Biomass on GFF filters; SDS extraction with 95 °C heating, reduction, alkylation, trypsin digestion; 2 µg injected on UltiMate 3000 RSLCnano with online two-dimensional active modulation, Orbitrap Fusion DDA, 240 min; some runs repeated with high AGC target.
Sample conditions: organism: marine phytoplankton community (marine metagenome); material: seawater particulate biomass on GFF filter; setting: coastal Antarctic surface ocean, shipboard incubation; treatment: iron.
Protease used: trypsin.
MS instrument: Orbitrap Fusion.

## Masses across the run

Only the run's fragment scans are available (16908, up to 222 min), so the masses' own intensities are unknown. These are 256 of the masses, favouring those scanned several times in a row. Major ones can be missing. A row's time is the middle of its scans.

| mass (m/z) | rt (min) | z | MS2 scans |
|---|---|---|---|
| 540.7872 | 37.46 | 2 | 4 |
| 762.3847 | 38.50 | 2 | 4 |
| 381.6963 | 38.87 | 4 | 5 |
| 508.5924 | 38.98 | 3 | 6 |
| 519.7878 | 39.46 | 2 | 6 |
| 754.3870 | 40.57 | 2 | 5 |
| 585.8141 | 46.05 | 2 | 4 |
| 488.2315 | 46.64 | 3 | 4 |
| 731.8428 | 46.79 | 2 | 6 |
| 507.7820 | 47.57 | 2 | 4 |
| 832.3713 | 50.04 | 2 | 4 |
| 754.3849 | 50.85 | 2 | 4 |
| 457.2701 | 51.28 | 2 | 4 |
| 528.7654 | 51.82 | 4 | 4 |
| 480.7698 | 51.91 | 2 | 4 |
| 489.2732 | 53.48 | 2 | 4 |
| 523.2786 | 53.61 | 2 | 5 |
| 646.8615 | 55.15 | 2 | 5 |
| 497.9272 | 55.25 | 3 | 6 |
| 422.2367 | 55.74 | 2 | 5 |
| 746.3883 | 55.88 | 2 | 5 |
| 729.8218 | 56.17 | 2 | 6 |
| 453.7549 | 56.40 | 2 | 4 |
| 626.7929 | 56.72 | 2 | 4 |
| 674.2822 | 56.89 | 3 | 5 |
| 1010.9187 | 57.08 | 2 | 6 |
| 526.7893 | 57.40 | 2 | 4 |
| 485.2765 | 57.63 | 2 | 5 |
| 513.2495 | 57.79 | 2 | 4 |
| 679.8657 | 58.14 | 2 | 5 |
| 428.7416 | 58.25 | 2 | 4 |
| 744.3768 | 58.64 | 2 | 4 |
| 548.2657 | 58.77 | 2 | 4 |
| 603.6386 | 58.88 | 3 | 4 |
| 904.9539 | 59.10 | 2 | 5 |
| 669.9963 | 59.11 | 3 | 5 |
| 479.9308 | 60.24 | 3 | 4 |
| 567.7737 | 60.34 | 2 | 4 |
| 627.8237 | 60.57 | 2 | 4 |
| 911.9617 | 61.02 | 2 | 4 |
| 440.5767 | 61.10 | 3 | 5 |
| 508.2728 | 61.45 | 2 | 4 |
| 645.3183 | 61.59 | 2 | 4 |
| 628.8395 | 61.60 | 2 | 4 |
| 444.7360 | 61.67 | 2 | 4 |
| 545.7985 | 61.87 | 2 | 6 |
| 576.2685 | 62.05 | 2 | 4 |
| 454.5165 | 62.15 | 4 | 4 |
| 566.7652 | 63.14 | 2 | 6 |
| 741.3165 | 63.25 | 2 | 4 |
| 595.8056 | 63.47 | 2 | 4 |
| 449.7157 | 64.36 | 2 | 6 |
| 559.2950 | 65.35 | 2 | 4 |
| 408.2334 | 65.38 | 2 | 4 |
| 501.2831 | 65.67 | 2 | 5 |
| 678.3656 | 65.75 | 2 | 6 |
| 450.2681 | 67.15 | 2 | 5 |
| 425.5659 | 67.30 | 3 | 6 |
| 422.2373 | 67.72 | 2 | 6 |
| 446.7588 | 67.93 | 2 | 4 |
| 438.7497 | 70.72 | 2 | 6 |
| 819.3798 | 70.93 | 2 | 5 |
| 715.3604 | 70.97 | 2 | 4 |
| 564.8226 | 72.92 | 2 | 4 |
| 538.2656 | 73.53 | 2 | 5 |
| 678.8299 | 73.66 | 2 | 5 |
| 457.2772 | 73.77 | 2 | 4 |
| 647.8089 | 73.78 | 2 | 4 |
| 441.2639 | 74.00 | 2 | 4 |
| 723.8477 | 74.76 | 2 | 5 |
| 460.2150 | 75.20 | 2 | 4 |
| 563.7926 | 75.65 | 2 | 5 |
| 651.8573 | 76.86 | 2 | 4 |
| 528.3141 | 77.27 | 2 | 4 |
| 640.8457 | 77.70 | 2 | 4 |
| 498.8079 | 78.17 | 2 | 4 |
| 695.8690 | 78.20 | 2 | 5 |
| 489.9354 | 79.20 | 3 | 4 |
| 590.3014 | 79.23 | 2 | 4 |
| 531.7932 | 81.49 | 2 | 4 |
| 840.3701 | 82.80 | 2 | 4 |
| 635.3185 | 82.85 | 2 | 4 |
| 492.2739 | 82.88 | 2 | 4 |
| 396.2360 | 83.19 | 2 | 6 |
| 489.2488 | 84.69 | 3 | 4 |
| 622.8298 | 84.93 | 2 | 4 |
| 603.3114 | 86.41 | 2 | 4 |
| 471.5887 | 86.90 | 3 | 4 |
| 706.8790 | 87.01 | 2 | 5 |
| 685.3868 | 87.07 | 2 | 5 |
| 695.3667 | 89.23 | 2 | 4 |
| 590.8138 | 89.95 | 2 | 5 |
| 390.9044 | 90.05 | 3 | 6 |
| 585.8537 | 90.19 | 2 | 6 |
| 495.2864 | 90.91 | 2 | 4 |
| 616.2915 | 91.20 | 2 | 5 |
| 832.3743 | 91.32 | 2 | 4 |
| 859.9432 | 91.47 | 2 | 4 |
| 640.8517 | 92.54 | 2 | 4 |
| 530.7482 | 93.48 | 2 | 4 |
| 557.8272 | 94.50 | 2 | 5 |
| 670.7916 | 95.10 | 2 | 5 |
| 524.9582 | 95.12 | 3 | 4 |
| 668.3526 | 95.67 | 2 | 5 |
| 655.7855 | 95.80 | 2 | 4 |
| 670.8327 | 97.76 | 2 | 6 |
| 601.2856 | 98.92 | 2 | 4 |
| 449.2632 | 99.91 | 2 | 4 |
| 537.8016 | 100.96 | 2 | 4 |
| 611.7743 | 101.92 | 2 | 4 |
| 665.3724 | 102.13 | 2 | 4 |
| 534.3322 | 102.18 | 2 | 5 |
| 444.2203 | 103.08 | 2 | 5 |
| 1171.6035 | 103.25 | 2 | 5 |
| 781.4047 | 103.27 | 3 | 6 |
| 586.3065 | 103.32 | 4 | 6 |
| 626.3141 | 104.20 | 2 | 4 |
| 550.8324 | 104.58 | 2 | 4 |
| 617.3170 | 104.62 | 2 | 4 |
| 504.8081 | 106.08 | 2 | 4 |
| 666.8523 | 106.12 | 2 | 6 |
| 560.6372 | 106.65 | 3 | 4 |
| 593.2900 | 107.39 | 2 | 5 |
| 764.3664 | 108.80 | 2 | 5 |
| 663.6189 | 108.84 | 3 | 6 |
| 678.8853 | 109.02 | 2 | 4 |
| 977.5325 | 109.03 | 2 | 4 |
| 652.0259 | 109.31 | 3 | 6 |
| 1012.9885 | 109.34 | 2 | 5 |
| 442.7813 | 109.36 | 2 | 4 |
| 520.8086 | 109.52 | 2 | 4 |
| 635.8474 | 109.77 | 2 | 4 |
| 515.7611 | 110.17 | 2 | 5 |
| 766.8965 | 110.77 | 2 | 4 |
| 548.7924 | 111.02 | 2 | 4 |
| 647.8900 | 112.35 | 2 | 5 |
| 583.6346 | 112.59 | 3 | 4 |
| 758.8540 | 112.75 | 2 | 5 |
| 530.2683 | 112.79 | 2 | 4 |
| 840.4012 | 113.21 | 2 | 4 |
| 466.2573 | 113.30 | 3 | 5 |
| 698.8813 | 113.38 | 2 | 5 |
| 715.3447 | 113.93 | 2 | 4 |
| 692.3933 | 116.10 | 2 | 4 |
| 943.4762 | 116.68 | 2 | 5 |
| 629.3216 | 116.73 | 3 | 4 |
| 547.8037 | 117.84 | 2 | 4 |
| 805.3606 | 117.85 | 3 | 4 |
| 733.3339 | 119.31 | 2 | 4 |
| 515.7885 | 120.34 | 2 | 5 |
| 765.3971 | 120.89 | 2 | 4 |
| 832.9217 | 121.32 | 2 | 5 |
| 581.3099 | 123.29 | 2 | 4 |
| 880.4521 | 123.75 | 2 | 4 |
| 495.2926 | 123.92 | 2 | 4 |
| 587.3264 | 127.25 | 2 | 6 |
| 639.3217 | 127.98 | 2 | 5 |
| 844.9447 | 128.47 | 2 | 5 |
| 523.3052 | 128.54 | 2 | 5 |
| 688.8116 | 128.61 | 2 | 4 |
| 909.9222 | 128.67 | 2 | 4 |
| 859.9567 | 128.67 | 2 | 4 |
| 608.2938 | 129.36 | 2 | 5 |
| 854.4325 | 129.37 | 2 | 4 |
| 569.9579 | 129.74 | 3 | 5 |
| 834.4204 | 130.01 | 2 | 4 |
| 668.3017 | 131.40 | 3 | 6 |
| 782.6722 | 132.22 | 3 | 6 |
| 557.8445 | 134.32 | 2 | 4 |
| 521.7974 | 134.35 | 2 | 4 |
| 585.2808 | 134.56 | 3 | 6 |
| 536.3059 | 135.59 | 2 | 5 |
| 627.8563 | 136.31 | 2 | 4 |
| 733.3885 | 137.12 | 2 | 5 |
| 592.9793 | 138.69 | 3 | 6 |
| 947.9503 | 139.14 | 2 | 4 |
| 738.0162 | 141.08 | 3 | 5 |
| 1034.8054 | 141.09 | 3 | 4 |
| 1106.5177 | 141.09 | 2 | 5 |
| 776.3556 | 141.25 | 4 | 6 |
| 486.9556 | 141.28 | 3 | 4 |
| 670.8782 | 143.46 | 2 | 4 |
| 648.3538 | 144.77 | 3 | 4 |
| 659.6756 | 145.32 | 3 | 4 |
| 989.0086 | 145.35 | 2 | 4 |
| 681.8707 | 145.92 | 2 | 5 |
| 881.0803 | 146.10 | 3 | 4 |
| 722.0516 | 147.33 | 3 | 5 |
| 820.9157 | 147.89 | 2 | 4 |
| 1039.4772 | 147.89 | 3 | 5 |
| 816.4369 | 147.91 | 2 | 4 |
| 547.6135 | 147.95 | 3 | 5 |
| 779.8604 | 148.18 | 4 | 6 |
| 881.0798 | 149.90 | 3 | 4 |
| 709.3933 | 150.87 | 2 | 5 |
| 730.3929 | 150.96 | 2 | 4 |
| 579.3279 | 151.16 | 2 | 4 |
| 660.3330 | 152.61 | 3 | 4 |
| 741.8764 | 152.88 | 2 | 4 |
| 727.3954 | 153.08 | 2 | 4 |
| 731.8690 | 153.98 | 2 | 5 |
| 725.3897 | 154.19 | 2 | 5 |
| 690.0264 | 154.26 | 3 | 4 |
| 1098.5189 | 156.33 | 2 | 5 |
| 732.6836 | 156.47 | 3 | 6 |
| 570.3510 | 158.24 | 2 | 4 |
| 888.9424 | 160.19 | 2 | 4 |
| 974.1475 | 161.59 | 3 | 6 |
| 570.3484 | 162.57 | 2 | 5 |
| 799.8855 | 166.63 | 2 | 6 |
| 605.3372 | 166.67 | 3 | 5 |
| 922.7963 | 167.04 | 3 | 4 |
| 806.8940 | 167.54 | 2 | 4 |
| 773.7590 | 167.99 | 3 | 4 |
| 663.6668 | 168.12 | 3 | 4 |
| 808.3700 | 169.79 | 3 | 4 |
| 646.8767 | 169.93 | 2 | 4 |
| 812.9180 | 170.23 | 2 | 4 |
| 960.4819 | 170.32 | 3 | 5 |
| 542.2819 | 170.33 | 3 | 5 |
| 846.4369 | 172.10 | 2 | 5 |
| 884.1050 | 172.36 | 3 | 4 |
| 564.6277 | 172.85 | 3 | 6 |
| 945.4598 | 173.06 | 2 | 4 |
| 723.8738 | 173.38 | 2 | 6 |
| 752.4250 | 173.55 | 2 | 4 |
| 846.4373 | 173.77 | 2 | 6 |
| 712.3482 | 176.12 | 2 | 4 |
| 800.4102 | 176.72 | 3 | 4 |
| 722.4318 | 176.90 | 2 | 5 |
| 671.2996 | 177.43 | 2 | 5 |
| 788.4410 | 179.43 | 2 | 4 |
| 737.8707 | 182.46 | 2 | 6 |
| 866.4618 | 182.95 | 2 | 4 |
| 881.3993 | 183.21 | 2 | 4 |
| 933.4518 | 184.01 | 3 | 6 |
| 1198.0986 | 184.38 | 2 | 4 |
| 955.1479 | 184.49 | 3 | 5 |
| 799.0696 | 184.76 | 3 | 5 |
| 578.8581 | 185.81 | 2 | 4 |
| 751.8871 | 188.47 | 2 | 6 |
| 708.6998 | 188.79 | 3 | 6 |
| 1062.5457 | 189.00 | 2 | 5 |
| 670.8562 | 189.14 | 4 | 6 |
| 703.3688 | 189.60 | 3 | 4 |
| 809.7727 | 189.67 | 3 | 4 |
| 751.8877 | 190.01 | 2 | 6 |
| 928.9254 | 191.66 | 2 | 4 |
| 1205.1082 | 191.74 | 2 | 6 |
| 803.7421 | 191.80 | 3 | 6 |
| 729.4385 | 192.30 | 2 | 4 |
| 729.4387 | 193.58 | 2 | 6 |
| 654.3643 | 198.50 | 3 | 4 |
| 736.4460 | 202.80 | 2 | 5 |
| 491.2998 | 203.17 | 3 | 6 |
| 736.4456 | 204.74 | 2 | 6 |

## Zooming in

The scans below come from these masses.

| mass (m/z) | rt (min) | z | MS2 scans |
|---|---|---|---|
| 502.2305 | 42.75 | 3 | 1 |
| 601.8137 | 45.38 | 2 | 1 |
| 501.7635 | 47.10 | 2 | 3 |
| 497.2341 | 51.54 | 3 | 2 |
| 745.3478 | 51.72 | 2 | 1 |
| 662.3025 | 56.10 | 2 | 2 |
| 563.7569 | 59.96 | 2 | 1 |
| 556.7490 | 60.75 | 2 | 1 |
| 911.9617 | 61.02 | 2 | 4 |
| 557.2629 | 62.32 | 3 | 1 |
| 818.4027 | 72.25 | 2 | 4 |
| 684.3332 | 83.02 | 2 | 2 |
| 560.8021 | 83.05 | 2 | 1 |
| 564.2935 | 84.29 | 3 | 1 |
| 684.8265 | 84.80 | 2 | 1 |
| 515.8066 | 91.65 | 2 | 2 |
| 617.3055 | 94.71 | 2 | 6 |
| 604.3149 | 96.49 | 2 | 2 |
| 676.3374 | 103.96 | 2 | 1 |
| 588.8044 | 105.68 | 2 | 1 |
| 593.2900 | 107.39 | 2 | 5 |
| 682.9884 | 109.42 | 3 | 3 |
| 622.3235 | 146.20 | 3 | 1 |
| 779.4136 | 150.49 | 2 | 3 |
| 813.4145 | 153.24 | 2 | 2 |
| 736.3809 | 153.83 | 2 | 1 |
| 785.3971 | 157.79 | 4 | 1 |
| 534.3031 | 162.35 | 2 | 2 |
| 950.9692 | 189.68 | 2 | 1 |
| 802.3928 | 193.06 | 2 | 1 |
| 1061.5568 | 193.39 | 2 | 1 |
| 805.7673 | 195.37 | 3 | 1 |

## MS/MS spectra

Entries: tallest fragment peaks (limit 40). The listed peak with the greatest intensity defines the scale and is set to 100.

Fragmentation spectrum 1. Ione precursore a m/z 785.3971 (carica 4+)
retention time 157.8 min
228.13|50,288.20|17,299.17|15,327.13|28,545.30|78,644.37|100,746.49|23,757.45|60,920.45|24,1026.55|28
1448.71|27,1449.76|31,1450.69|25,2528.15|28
Labelled peaks: y2 = 288.20, y4 = 545.30, y5 = 644.37, y6 = 757.45, b3 = 228.13, b4 = 299.17, b17 2+ = 920.45, int PGGD = 327.13
Candidate: GAVAFDQEGKDHPVQLFPGGDSELVQELR (fairly confident)

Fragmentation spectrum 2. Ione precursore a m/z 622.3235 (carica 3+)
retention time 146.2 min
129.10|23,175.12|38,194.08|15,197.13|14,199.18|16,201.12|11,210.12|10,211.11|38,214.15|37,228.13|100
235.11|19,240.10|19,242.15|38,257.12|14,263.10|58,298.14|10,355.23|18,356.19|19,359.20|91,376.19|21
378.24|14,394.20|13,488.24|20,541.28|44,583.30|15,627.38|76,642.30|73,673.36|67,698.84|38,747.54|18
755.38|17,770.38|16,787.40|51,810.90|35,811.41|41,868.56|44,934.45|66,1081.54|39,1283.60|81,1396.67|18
Labelled peaks: y1 = 175.12, y3 = 359.20, y4 = 488.24, y6 = 673.36, y7 = 787.40, y7 2+ = 394.20, y9 = 1081.54, y9 2+ = 541.28, y11 = 1283.60, y11 2+ = 642.30, y12 = 1396.67, y12 2+ = 698.84, y13 2+ = 755.38, b2 = 228.13, b3 = 356.19, y7-NH3 = 770.38, y14-NH3 2+ = 810.90, b2-H2O = 210.12, b2-NH3 = 211.11, int LS = 201.12, int QL-CO = 214.15, int DF-CO = 235.11, int QL = 242.15, int QQ = 257.12, int DF = 263.10, int QLL = 355.23, y14-NH3 2+ 13C = 811.41
Candidate: VQQLLSDFFNGKEPSR (confident)

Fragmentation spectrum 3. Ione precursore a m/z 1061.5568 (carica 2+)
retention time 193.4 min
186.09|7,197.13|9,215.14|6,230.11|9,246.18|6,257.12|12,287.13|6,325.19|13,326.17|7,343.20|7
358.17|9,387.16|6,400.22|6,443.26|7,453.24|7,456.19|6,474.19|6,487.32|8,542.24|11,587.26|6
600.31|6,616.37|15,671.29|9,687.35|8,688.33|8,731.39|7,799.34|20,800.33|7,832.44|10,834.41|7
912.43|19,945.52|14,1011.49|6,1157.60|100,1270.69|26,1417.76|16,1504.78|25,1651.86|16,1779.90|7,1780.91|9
Labelled peaks: y2 = 246.18, y4 = 487.32, y5 = 616.37, y6 = 731.39, y7 = 832.44, y8 = 945.52, y10 = 1157.60, y11 = 1270.69, y12 = 1417.76, y13 = 1504.78, y14 = 1651.86, y16 = 1779.90, b2 = 215.14, b3 = 343.20, b4 = 400.22, b2-H2O = 197.13, b3-H2O = 325.19, b3-NH3 = 326.17, b5-H2O = 453.24, b6-H2O = 600.31, b7-H2O = 687.35, b7-NH3 = 688.33, b8-H2O = 834.41, int QG = 186.09, int TQ = 230.11, int QGA = 257.12, int TQG = 287.13, int TQGA = 358.17, int PDLTD = 542.24, int PDLTDE = 671.29, y16 13C = 1780.91
Candidate: LTQGAFSFLPDLTDEQIVK (confident)

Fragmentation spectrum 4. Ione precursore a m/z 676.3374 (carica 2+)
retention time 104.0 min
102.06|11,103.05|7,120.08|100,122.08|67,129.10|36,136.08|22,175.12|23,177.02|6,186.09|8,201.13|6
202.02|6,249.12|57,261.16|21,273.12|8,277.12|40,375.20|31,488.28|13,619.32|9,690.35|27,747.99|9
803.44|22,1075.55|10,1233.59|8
Labelled peaks: y3 = 261.16, y4 = 375.20, y5 = 488.28, y6 = 619.32, y7 = 690.35, y8 = 803.44, y11 = 1075.55, b2 = 277.12, y1-H2O = 129.10, a2 = 249.12, int TGN = 273.12, immonium E = 102.06, immonium F = 120.08
Candidate: FETGNLAMINGGK (confident)

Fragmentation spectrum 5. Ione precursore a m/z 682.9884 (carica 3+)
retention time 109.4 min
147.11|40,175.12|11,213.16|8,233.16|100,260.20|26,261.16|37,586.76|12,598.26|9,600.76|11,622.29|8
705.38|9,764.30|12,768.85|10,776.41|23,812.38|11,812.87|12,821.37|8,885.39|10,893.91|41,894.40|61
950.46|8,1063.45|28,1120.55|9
Labelled peaks: y1 = 147.11, y2 = 260.20, y7 = 705.38, y8 = 776.41, y15 2+ = 768.85, y16 2+ = 812.38, y17 2+ = 893.91, y18 2+ = 950.46, b2 = 261.16, b9 = 1063.45, b10 2+ = 600.76, b17 2+ = 894.40, b16-NH3 2+ = 821.37, b17-H2O 2+ = 885.39, a2 = 233.16
Candidate: FLYSMEGVNHAAATSGEIK, carrying a sodium ion in place of a proton (+21.982 Da) at an undetermined site (fairly confident)

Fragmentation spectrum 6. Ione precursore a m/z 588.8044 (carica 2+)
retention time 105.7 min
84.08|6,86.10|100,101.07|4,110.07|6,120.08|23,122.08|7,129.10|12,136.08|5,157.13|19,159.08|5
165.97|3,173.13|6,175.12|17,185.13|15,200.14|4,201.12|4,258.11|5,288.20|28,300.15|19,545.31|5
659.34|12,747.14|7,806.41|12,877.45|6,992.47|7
Labelled peaks: -
Candidate: none found

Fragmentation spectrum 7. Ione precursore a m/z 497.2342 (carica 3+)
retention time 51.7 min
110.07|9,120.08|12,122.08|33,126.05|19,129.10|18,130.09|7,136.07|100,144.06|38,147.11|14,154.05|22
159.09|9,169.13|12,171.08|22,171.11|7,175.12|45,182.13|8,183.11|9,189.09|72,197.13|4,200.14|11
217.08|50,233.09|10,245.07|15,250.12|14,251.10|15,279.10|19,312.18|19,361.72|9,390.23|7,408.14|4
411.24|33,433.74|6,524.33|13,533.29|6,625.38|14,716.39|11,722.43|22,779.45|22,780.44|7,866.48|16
Labelled peaks: -
Candidate: unknown

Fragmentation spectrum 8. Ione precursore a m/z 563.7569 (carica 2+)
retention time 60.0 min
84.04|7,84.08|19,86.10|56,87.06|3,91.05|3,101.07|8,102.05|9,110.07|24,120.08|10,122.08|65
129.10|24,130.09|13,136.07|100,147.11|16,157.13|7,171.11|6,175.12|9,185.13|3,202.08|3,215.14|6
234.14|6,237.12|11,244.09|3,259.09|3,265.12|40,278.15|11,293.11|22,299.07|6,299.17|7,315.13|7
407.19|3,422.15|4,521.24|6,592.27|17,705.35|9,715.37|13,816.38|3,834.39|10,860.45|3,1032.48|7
Labelled peaks: -
Candidate: not identified

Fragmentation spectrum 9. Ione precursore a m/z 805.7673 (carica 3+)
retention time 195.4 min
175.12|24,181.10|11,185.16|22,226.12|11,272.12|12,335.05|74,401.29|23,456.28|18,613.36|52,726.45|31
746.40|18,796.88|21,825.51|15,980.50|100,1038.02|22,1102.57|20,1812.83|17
Labelled peaks: y1 = 175.12, y3 = 401.29, y5 = 613.36, y6 = 726.45, y7 = 825.51, y13 2+ = 746.40, y17 2+ = 980.50, y18 2+ = 1038.02, b4 = 456.28, a2 = 185.16
Candidate: LVKDPEEIAPFAEEVLPDLIR with a sodium ion in place of a proton (+21.982 Da); the site is not settled (tentative)

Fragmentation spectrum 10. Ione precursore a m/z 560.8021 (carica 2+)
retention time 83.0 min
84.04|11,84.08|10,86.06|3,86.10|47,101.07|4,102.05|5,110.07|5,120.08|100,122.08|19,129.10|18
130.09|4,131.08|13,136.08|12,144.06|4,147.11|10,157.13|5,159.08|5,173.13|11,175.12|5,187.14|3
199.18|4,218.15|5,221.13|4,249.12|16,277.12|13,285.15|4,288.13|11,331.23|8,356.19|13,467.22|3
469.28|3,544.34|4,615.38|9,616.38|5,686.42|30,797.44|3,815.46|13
Labelled peaks: y1 = 147.11, y2 = 218.15, y3 = 331.23, y5 = 544.34, y6 = 615.38, y7 = 686.42, y8 = 815.46, b2 = 159.08, y1-H2O = 129.10, y1-NH3 = 130.09, y8-H2O = 797.44, b3-H2O = 288.13, a2 = 131.08, int TF-CO = 221.13, int TF = 249.12, int FE = 277.12, int ANV = 285.15, int AANV = 356.19, immonium E-H2O = 84.04, immonium K-NH3 = 84.08, immonium L/I = 86.10, immonium E = 102.05, immonium F = 120.08
Candidate: GTFEAANVIAK (confident)

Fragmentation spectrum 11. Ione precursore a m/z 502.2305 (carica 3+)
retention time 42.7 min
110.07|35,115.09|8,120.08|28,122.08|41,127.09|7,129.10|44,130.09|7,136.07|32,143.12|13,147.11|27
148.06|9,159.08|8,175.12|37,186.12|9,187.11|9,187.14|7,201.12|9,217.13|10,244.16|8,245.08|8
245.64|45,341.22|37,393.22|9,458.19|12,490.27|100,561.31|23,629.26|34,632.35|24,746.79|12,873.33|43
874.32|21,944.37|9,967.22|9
Labelled peaks: y1 = 175.12, y3 = 393.22, y4 = 490.27, y4 2+ = 245.64, y5 = 561.31, y6 = 632.35, b4 = 458.19, b6 = 629.26, b8 = 873.33, b9 = 944.37, int ED = 245.08, immonium F = 120.08
Candidate: RGEDGNEDAAPFAR (confident)

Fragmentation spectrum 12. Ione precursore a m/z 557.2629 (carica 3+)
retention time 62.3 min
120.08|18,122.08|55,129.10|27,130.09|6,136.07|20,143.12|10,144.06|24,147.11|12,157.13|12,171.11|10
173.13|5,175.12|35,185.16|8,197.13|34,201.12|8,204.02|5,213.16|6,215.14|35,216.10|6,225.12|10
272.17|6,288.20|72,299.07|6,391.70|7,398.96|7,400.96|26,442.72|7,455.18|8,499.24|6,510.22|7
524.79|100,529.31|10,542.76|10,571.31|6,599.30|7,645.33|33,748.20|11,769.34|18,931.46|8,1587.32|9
Labelled peaks: y1 = 175.12, y2 = 288.20, y6 = 645.33, y7 2+ = 391.70, y9 2+ = 499.24, y10 2+ = 542.76, y11 2+ = 599.30, b2-H2O = 225.12, b4-H2O = 455.18, b7-H2O = 769.34, a2 = 215.14
Candidate: ELDDLSNTHGQGDLR (confident)

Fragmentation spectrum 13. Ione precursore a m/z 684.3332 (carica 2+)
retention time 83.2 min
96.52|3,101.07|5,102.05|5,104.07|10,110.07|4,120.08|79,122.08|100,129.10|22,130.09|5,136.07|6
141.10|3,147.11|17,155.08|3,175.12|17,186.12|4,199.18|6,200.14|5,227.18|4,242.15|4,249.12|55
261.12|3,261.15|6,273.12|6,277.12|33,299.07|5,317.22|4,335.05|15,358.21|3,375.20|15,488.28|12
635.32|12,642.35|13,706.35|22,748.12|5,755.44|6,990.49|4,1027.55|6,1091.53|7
Relative to scan 4, the neutral mass is about 15.99 Da heavier. The peaks in common include scan 4's b2, y3, y4 and y5. Moved by the same mass: that scan's y6 to 635.32, y7 to 706.35, y11 to 1091.53.
Labelled peaks: y1 = 147.11, y3 = 261.15, y4 = 375.20, y5 = 488.28, y6 = 635.32, y7 = 706.35, y10 = 990.49, y11 = 1091.53, b2 = 277.12, y1-H2O = 129.10, y1-NH3 = 130.09, y2-H2O = 186.12, y7-CH4SO = 642.35, y8-CH4SO = 755.44, y11-CH4SO = 1027.55, a2 = 249.12, int M(ox)I = 261.12, int TGN = 273.12, immonium E = 102.05, immonium F = 120.08
Candidate: FETGNLAM(ox)INGGK (confident)

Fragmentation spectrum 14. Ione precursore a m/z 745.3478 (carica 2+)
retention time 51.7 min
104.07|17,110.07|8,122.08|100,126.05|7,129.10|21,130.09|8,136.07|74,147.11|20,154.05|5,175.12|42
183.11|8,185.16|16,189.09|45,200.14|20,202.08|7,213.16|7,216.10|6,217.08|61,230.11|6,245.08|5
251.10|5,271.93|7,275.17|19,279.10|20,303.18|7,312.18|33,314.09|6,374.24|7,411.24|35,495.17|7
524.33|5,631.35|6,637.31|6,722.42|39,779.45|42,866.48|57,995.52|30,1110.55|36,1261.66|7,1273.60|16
Labelled peaks: -
Candidate: no peptide assigned

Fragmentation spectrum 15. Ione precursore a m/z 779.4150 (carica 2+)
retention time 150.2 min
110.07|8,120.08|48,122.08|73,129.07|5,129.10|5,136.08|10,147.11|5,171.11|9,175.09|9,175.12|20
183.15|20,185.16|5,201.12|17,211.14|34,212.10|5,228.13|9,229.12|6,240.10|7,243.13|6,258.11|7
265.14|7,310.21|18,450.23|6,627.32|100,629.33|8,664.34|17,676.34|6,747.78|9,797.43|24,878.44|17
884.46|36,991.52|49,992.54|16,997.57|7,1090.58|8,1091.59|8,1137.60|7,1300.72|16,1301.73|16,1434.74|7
Labelled peaks: y1 = 175.12, y6 = 664.34, y8 = 878.44, y9 = 991.52, y10 = 1090.58, y12 = 1300.72, b2 = 258.11, b11 = 1137.60, b2-H2O = 240.10, b4-H2O = 450.23, int PLV = 310.21, immonium F = 120.08, y10 13C = 1091.59, y12 13C = 1301.73
Candidate: EQPLVLVDGGEVFR (confident)

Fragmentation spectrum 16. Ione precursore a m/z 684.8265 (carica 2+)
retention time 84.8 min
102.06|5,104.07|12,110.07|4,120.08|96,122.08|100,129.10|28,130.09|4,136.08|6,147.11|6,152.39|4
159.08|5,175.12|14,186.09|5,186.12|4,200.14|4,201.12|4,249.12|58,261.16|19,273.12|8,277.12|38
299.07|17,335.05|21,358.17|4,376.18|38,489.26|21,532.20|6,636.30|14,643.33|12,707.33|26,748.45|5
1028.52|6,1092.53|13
Relative to scan 13, the neutral mass is about 0.99 Da heavier. Recurring here: scan 13's b2, y1 and y3. Moved by the same mass: that scan's y4 to 376.18, y5 to 489.26, y6 to 636.30, y7 to 707.33, y11 to 1092.53.
Labelled peaks: y1 = 147.11, y3 = 261.16, y4 = 376.18, y5 = 489.26, y6 = 636.30, y7 = 707.33, y11 = 1092.53, b2 = 277.12, y1-H2O = 129.10, y1-NH3 = 130.09, y2-H2O = 186.12, y4-H2O = 358.17, y7-CH4SO = 643.33, b5-NH3 = 532.20, a2 = 249.12, int TG = 159.08, int TGN = 273.12, immonium E = 102.06, immonium F = 120.08
Candidate: FETGNLAM(ox)IN(deam)GGK (confident)

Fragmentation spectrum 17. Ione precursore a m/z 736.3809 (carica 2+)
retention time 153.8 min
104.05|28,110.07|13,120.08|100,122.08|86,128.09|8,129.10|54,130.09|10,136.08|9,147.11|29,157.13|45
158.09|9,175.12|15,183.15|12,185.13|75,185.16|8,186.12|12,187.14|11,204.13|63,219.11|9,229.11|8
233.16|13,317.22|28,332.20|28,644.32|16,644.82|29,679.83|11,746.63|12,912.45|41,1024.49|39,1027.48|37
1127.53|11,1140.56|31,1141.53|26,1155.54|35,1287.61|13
Labelled peaks: y1 = 147.11, y2 = 204.13, y3 = 317.22, y10 = 1027.48, y11 = 1140.56, y12 = 1287.61, y12 2+ = 644.32, y13 2+ = 679.83, b2 = 185.13, b3 = 332.20, b10 = 1024.49, b11 = 1155.54, y1-H2O = 129.10, y1-NH3 = 130.09, y2-H2O = 186.12, a2 = 157.13, int AF = 219.11, immonium M = 104.05, immonium F = 120.08
Candidate: IAFLDGNTAVMLGK, carrying a sodium ion in place of a proton (+21.982 Da) at an undetermined site (fairly confident)

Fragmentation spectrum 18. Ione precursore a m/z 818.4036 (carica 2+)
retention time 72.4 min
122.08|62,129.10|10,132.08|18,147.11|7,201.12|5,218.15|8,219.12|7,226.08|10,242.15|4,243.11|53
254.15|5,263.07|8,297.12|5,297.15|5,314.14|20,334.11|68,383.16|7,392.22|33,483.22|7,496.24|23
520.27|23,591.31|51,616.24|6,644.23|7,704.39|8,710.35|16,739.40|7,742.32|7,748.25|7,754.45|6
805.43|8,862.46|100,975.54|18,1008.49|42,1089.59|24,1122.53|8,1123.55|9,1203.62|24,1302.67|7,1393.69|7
Labelled peaks: y1 = 147.11, y4 = 392.22, y5 = 520.27, y6 = 591.31, y7 = 704.39, y9 = 862.46, y10 = 975.54, y11 = 1089.59, y12 = 1203.62, b3 = 334.11, y1-H2O = 129.10, b6-NH3 = 644.23, b7-CH4SO = 710.35, int DM(ox) = 263.07
Candidate: ADM(ox)VNNLGTIAQSGTK (confident)
Probable co-eluting peptide: NQASLNPTNTVYDAK, 2+, precursor 818.40. Ions: y2 = 218.15, b2 = 243.11, b3 = 314.14, y9 = 1008.49, y10 = 1122.53, y13 = 1393.69

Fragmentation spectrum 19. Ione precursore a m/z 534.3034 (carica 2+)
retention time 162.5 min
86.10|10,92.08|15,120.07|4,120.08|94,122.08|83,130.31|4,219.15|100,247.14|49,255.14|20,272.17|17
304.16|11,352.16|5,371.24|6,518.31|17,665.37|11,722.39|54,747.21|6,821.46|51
Labelled peaks: y2 = 272.17, y3 = 371.24, y4 = 518.31, y5 = 665.37, y6 = 722.39, y7 = 821.46, b2 = 247.14, y2-NH3 = 255.14, a2 = 219.15, int FVG = 304.16, int GFF = 352.16, immonium F = 120.08
Candidate: VFVGFFVPR (confident)

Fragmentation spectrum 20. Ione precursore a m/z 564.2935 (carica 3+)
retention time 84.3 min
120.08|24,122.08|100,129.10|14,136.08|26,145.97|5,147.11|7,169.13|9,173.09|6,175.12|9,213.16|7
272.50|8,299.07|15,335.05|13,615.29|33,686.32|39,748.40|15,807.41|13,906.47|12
Labelled peaks: y1 = 175.12, y5 = 615.29, y6 = 686.32, b7 = 807.41, b8 = 906.47, immonium Y = 136.08
Candidate: VSQHNIQVVAGYYGR (fairly confident)

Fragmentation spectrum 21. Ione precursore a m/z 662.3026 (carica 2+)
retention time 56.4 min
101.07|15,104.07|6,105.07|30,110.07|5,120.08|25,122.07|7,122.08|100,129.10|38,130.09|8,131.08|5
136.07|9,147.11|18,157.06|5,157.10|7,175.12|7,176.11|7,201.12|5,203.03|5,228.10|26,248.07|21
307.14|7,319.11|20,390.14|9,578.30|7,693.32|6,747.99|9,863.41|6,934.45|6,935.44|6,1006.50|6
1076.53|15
Labelled peaks: y1 = 147.11, y2 = 307.14, y5 = 578.30, y6 = 693.32, y8 = 863.41, y9 = 934.45, y11 = 1076.53, b2 = 248.07, b3 = 319.11, b4 = 390.14, y1-H2O = 129.10, y1-NH3 = 130.09
Candidate: SC(cam)AAAAVDTGLC(cam)K (confident)

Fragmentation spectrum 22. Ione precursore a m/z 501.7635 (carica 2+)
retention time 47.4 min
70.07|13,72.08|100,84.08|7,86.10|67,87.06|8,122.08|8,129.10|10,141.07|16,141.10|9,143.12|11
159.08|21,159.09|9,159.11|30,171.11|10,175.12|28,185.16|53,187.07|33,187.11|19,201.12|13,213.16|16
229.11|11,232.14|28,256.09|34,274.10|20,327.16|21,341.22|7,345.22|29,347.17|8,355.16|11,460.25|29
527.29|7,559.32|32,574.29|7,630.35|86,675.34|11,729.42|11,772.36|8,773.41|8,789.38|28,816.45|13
Labelled peaks: y1 = 175.12, y3 = 345.22, y4 = 460.25, y5 = 559.32, y6 = 630.35, y7 = 729.42, y8 = 816.45, b2 = 187.07, b3 = 274.10, b3-H2O = 256.09, b4-H2O = 355.16, a2 = 159.08, int VA-CO = 143.12, int SV-CO = 159.11, int VA = 171.11, int SV = 187.11, immonium V = 72.08
Candidate: ADSVAVDVAR (confident)

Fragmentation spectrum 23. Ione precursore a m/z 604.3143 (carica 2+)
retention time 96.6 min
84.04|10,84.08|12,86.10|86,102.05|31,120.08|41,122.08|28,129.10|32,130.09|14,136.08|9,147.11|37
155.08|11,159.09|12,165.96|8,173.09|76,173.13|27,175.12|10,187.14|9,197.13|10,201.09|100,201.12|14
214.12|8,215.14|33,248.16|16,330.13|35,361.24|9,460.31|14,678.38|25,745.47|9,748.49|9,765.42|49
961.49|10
Labelled peaks: y1 = 147.11, y2 = 248.16, y3 = 361.24, y4 = 460.31, y6 = 678.38, y7 = 765.42, b2 = 201.09, b3 = 330.13, y1-H2O = 129.10, y1-NH3 = 130.09, a2 = 173.09, int IS-CO = 173.13, int LT-CO = 187.14, int LT-H2O = 197.13, int IS = 201.12, int LT = 215.14, immonium E-H2O = 84.04, immonium K-NH3 = 84.08, immonium L/I = 86.10, immonium E = 102.05
Candidate: AEEISSMVLTK (confident)

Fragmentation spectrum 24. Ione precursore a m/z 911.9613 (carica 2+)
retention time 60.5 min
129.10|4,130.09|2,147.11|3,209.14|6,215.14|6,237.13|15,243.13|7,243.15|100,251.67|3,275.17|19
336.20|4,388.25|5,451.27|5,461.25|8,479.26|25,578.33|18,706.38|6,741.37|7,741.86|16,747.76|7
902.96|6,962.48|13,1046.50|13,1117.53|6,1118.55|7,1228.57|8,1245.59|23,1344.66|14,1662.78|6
Labelled peaks: y1 = 147.11, y3 = 275.17, y4 = 388.25, y10 = 1046.50, y11 = 1117.53, y12 = 1245.59, y13 = 1344.66, y14 2+ = 741.37, b2 = 243.13, b4 = 479.26, b5 = 578.33, b6 = 706.38, b9 = 962.48, y1-H2O = 129.10, y1-NH3 = 130.09, y12-NH3 = 1228.57, b4-H2O = 461.25, b10-H2O = 1118.55, a2 = 215.14, a4 = 451.27, prec-H2O 2+ = 902.96, int VH-CO = 209.14, int VH = 237.13, int VHV = 336.20
Candidate: EIVHVQAGQC(pam)GNQIGAK (leaning)

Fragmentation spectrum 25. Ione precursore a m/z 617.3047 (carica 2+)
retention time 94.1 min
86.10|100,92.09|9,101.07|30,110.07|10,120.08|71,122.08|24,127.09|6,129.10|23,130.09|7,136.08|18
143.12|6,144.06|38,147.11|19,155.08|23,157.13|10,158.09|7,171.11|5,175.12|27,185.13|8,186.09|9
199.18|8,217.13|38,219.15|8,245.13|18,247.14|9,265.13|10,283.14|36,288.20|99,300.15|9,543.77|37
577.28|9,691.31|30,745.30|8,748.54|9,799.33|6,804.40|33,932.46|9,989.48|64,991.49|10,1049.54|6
Labelled peaks: -
Candidate: no peptide assigned

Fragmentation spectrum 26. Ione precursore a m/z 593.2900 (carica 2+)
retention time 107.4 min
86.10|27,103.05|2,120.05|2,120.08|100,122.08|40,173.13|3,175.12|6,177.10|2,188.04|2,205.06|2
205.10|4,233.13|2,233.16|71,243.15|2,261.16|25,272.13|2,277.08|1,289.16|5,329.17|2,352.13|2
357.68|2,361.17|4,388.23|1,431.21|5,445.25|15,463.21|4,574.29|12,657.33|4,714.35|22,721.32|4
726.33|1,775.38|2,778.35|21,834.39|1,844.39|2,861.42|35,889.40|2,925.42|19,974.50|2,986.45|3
Labelled peaks: y1 = 175.12, y2 = 289.16, y3 = 388.23, y4 = 445.25, y5 = 574.29, y6 = 721.32, y6 2+ = 361.17, y7 = 778.35, y8 = 925.42, y8 2+ = 463.21, b2 = 261.16, y2-NH3 = 272.13, y6-CH4SO = 657.33, y6-CH4SO 2+ = 329.17, y7-CH4SO = 714.35, y8-CH4SO = 861.42, y8-CH4SO 2+ = 431.21, y9-CH4SO = 974.50, a2 = 233.16, int FG-CO = 177.10, int GM(ox) = 205.06, int FG = 205.10, int M(ox)E = 277.08, int FGM(ox) = 352.13, immonium L/I = 86.10, immonium F = 120.08
Candidate: FLFGM(ox)EGVNR (confident)

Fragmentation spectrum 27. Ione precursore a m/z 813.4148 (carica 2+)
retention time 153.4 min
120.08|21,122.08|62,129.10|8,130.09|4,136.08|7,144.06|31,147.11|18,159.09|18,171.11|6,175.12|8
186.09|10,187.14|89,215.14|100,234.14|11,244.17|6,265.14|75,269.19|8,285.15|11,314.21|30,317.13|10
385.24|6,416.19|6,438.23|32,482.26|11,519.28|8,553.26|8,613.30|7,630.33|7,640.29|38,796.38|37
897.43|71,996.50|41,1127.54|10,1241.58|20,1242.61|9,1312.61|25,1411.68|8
Labelled peaks: y1 = 147.11, y2 = 234.14, y4 = 438.23, y5 = 553.26, y6 = 640.29, y8 = 796.38, y9 = 897.43, y10 = 996.50, y11 = 1127.54, y12 = 1241.58, y13 = 1312.61, y14 = 1411.68, b2 = 215.14, b3 = 314.21, b4 = 385.24, b6 = 630.33, y1-H2O = 129.10, y1-NH3 = 130.09, b5-NH3 = 482.26, b6-NH3 = 613.30, a2 = 187.14, int VA = 171.11, int AN = 186.09, int VAN = 285.15, int ANM = 317.13, int VANM = 416.19, immonium F = 120.08
Candidate: TLVANMVTGVSDGFSK (confident)

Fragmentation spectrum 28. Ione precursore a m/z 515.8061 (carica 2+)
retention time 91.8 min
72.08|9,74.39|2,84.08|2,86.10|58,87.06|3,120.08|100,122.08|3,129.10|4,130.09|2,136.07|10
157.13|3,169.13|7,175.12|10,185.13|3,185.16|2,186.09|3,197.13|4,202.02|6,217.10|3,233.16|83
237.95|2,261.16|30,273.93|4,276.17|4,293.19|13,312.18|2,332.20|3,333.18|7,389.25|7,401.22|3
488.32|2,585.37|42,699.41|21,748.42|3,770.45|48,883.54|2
Labelled peaks: y1 = 175.12, y2 = 276.17, y3 = 389.25, y4 = 488.32, y5 = 585.37, y5 2+ = 293.19, y6 = 699.41, y7 = 770.45, y8 = 883.54, b2 = 261.16, b3 = 332.20, a2 = 233.16, int LA-CO = 157.13, int PV-CO = 169.13, int LA = 185.13, int AN = 186.09, int PV = 197.13, immonium V = 72.08, immonium L/I = 86.10, immonium N = 87.06, immonium F = 120.08
Candidate: FLANPVITR (confident)

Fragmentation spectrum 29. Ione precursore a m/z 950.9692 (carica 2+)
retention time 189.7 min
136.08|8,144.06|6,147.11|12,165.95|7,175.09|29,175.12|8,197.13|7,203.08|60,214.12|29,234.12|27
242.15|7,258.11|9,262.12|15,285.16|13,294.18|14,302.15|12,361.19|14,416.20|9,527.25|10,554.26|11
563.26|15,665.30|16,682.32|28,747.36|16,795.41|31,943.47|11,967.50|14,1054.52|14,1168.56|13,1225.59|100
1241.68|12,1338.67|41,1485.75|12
Labelled peaks: y1 = 147.11, y2 = 294.18, y4 = 554.26, y5 = 682.32, y6 = 795.41, y8 = 967.50, y9 = 1054.52, y10 = 1168.56, y11 = 1225.59, y12 = 1338.67, y13 = 1485.75, b2 = 203.08, b3 = 302.15, b4 = 416.20, b5 = 563.26, y5-NH3 = 665.30, a2 = 175.09, int VN = 214.12, int NF-CO = 234.12, int IQ = 242.15, int QE = 258.11, int NF = 262.12, int AVN = 285.16, int VNF = 361.19
Candidate: MAVNFIGNSTAIQEMFK (confident)

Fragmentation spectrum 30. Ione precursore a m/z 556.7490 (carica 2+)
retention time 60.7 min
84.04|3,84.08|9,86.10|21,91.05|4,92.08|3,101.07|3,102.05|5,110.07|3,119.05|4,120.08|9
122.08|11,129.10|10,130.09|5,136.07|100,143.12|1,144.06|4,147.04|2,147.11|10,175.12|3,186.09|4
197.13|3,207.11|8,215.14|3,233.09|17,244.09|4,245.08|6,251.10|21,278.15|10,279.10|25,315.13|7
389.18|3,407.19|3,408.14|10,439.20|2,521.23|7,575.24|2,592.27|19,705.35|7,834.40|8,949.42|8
Labelled peaks: y1 = 147.11, y2 = 278.15, y3 = 407.19, y4 = 521.23, y5 = 592.27, y6 = 705.35, y7 = 834.40, y8 = 949.42, b2 = 279.10, b3 = 408.14, y1-H2O = 129.10, y1-NH3 = 130.09, y3-H2O = 389.18, y5-NH3 = 575.24, a2 = 251.10, int AN = 186.09, int NE = 244.09, int DE = 245.08, int ANE = 315.13, immonium E-H2O = 84.04, immonium K-NH3 = 84.08, immonium L/I = 86.10, immonium E = 102.05, immonium Y = 136.07
Candidate: YDEIANEMK (confident)

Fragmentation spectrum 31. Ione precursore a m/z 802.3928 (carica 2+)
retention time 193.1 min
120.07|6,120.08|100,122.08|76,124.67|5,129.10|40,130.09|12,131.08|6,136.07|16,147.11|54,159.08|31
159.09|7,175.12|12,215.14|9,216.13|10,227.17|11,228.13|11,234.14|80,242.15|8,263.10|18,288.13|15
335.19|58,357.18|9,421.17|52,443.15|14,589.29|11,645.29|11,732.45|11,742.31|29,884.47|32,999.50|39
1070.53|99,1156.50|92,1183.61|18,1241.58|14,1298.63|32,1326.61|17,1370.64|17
Labelled peaks: y1 = 147.11, y2 = 234.14, y3 = 335.19, y8 = 884.47, y9 = 999.50, y10 = 1070.53, y11 = 1183.61, y12 = 1298.63, b2 = 159.08, b4 = 421.17, b11 = 1156.50, b13 = 1370.64, y1-H2O = 129.10, y1-NH3 = 130.09, y2-H2O = 216.13, b3-H2O = 288.13, a2 = 131.08, int TL = 215.14, int FD = 263.10, immonium F = 120.08
Candidate: GTFDIADTLAEITSK + a sodium ion in place of a proton (+21.982 Da) (site open) (fairly confident)

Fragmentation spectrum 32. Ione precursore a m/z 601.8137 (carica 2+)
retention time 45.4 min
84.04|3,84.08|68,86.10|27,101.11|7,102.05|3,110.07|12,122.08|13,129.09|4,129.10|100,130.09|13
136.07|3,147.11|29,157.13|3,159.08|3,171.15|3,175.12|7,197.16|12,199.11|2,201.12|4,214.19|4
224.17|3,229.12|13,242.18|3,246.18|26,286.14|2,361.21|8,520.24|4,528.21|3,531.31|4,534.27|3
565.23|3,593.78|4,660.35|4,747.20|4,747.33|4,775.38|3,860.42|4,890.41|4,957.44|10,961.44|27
Labelled peaks: y1 = 147.11, y2 = 246.18, y3 = 361.21, y5 = 531.31, y6 = 660.35, y7 = 775.38, y8 = 890.41, y9 = 961.44, b2 = 242.18, b9 = 957.44, y1-H2O = 129.10, y1-NH3 = 130.09, b2-H2O = 224.17, a1 = 101.11, a2 = 214.19, int GID = 286.14, immonium E-H2O = 84.04, immonium K-NH3 = 84.08, immonium L/I = 86.10, immonium E = 102.05
Candidate: KIADDEGIDVK (confident)

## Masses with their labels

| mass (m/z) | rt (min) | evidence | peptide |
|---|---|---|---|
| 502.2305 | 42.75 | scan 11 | RGEDGNEDAAPFAR |
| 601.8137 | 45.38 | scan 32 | KIADDEGIDVK |
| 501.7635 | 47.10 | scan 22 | ADSVAVDVAR |
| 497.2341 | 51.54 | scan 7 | unassigned |
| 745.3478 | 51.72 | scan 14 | unassigned |
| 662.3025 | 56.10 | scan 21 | SC(cam)AAAAVDTGLC(cam)K |
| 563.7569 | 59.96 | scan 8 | unassigned |
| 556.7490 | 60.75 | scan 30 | YDEIANEMK |
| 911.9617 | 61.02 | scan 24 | EIVHVQAGQC(pam)GNQIGAK (uncertain) |
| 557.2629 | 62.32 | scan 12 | ELDDLSNTHGQGDLR |
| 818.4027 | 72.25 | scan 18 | ADM(ox)VNNLGTIAQSGTK |
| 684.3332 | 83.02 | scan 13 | FETGNLAM(ox)INGGK |
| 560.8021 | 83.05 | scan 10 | GTFEAANVIAK |
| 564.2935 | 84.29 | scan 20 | VSQHNIQVVAGYYGR |
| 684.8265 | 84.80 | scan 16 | FETGNLAM(ox)IN(deam)GGK |
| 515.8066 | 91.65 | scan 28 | FLANPVITR |
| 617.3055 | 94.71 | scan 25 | unassigned |
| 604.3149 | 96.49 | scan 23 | AEEISSMVLTK |
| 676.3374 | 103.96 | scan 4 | FETGNLAMINGGK |
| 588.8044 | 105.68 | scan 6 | unassigned |
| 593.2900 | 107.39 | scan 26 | FLFGM(ox)EGVNR |
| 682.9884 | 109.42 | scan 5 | FLYSMEGVNHAAATSGEIK with a sodium ion in place of a proton (+21.982 Da); the site is not settled |
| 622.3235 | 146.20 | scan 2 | VQQLLSDFFNGKEPSR |
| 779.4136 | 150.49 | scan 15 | EQPLVLVDGGEVFR |
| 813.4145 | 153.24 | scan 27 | TLVANMVTGVSDGFSK |
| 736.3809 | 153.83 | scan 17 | IAFLDGNTAVMLGK with a sodium ion in place of a proton (+21.982 Da) (unlocalised) |
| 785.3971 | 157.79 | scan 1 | GAVAFDQEGKDHPVQLFPGGDSELVQELR |
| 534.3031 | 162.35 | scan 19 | VFVGFFVPR |
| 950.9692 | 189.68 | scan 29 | MAVNFIGNSTAIQEMFK |
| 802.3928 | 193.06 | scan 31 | GTFDIADTLAEITSK plus a sodium ion in place of a proton (+21.982 Da), site not determined |
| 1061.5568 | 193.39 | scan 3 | LTQGAFSFLPDLTDEQIVK |
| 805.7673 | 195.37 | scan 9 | LVKDPEEIAPFAEEVLPDLIR, carrying a sodium ion in place of a proton (+21.982 Da) at an undetermined site (only a guess) |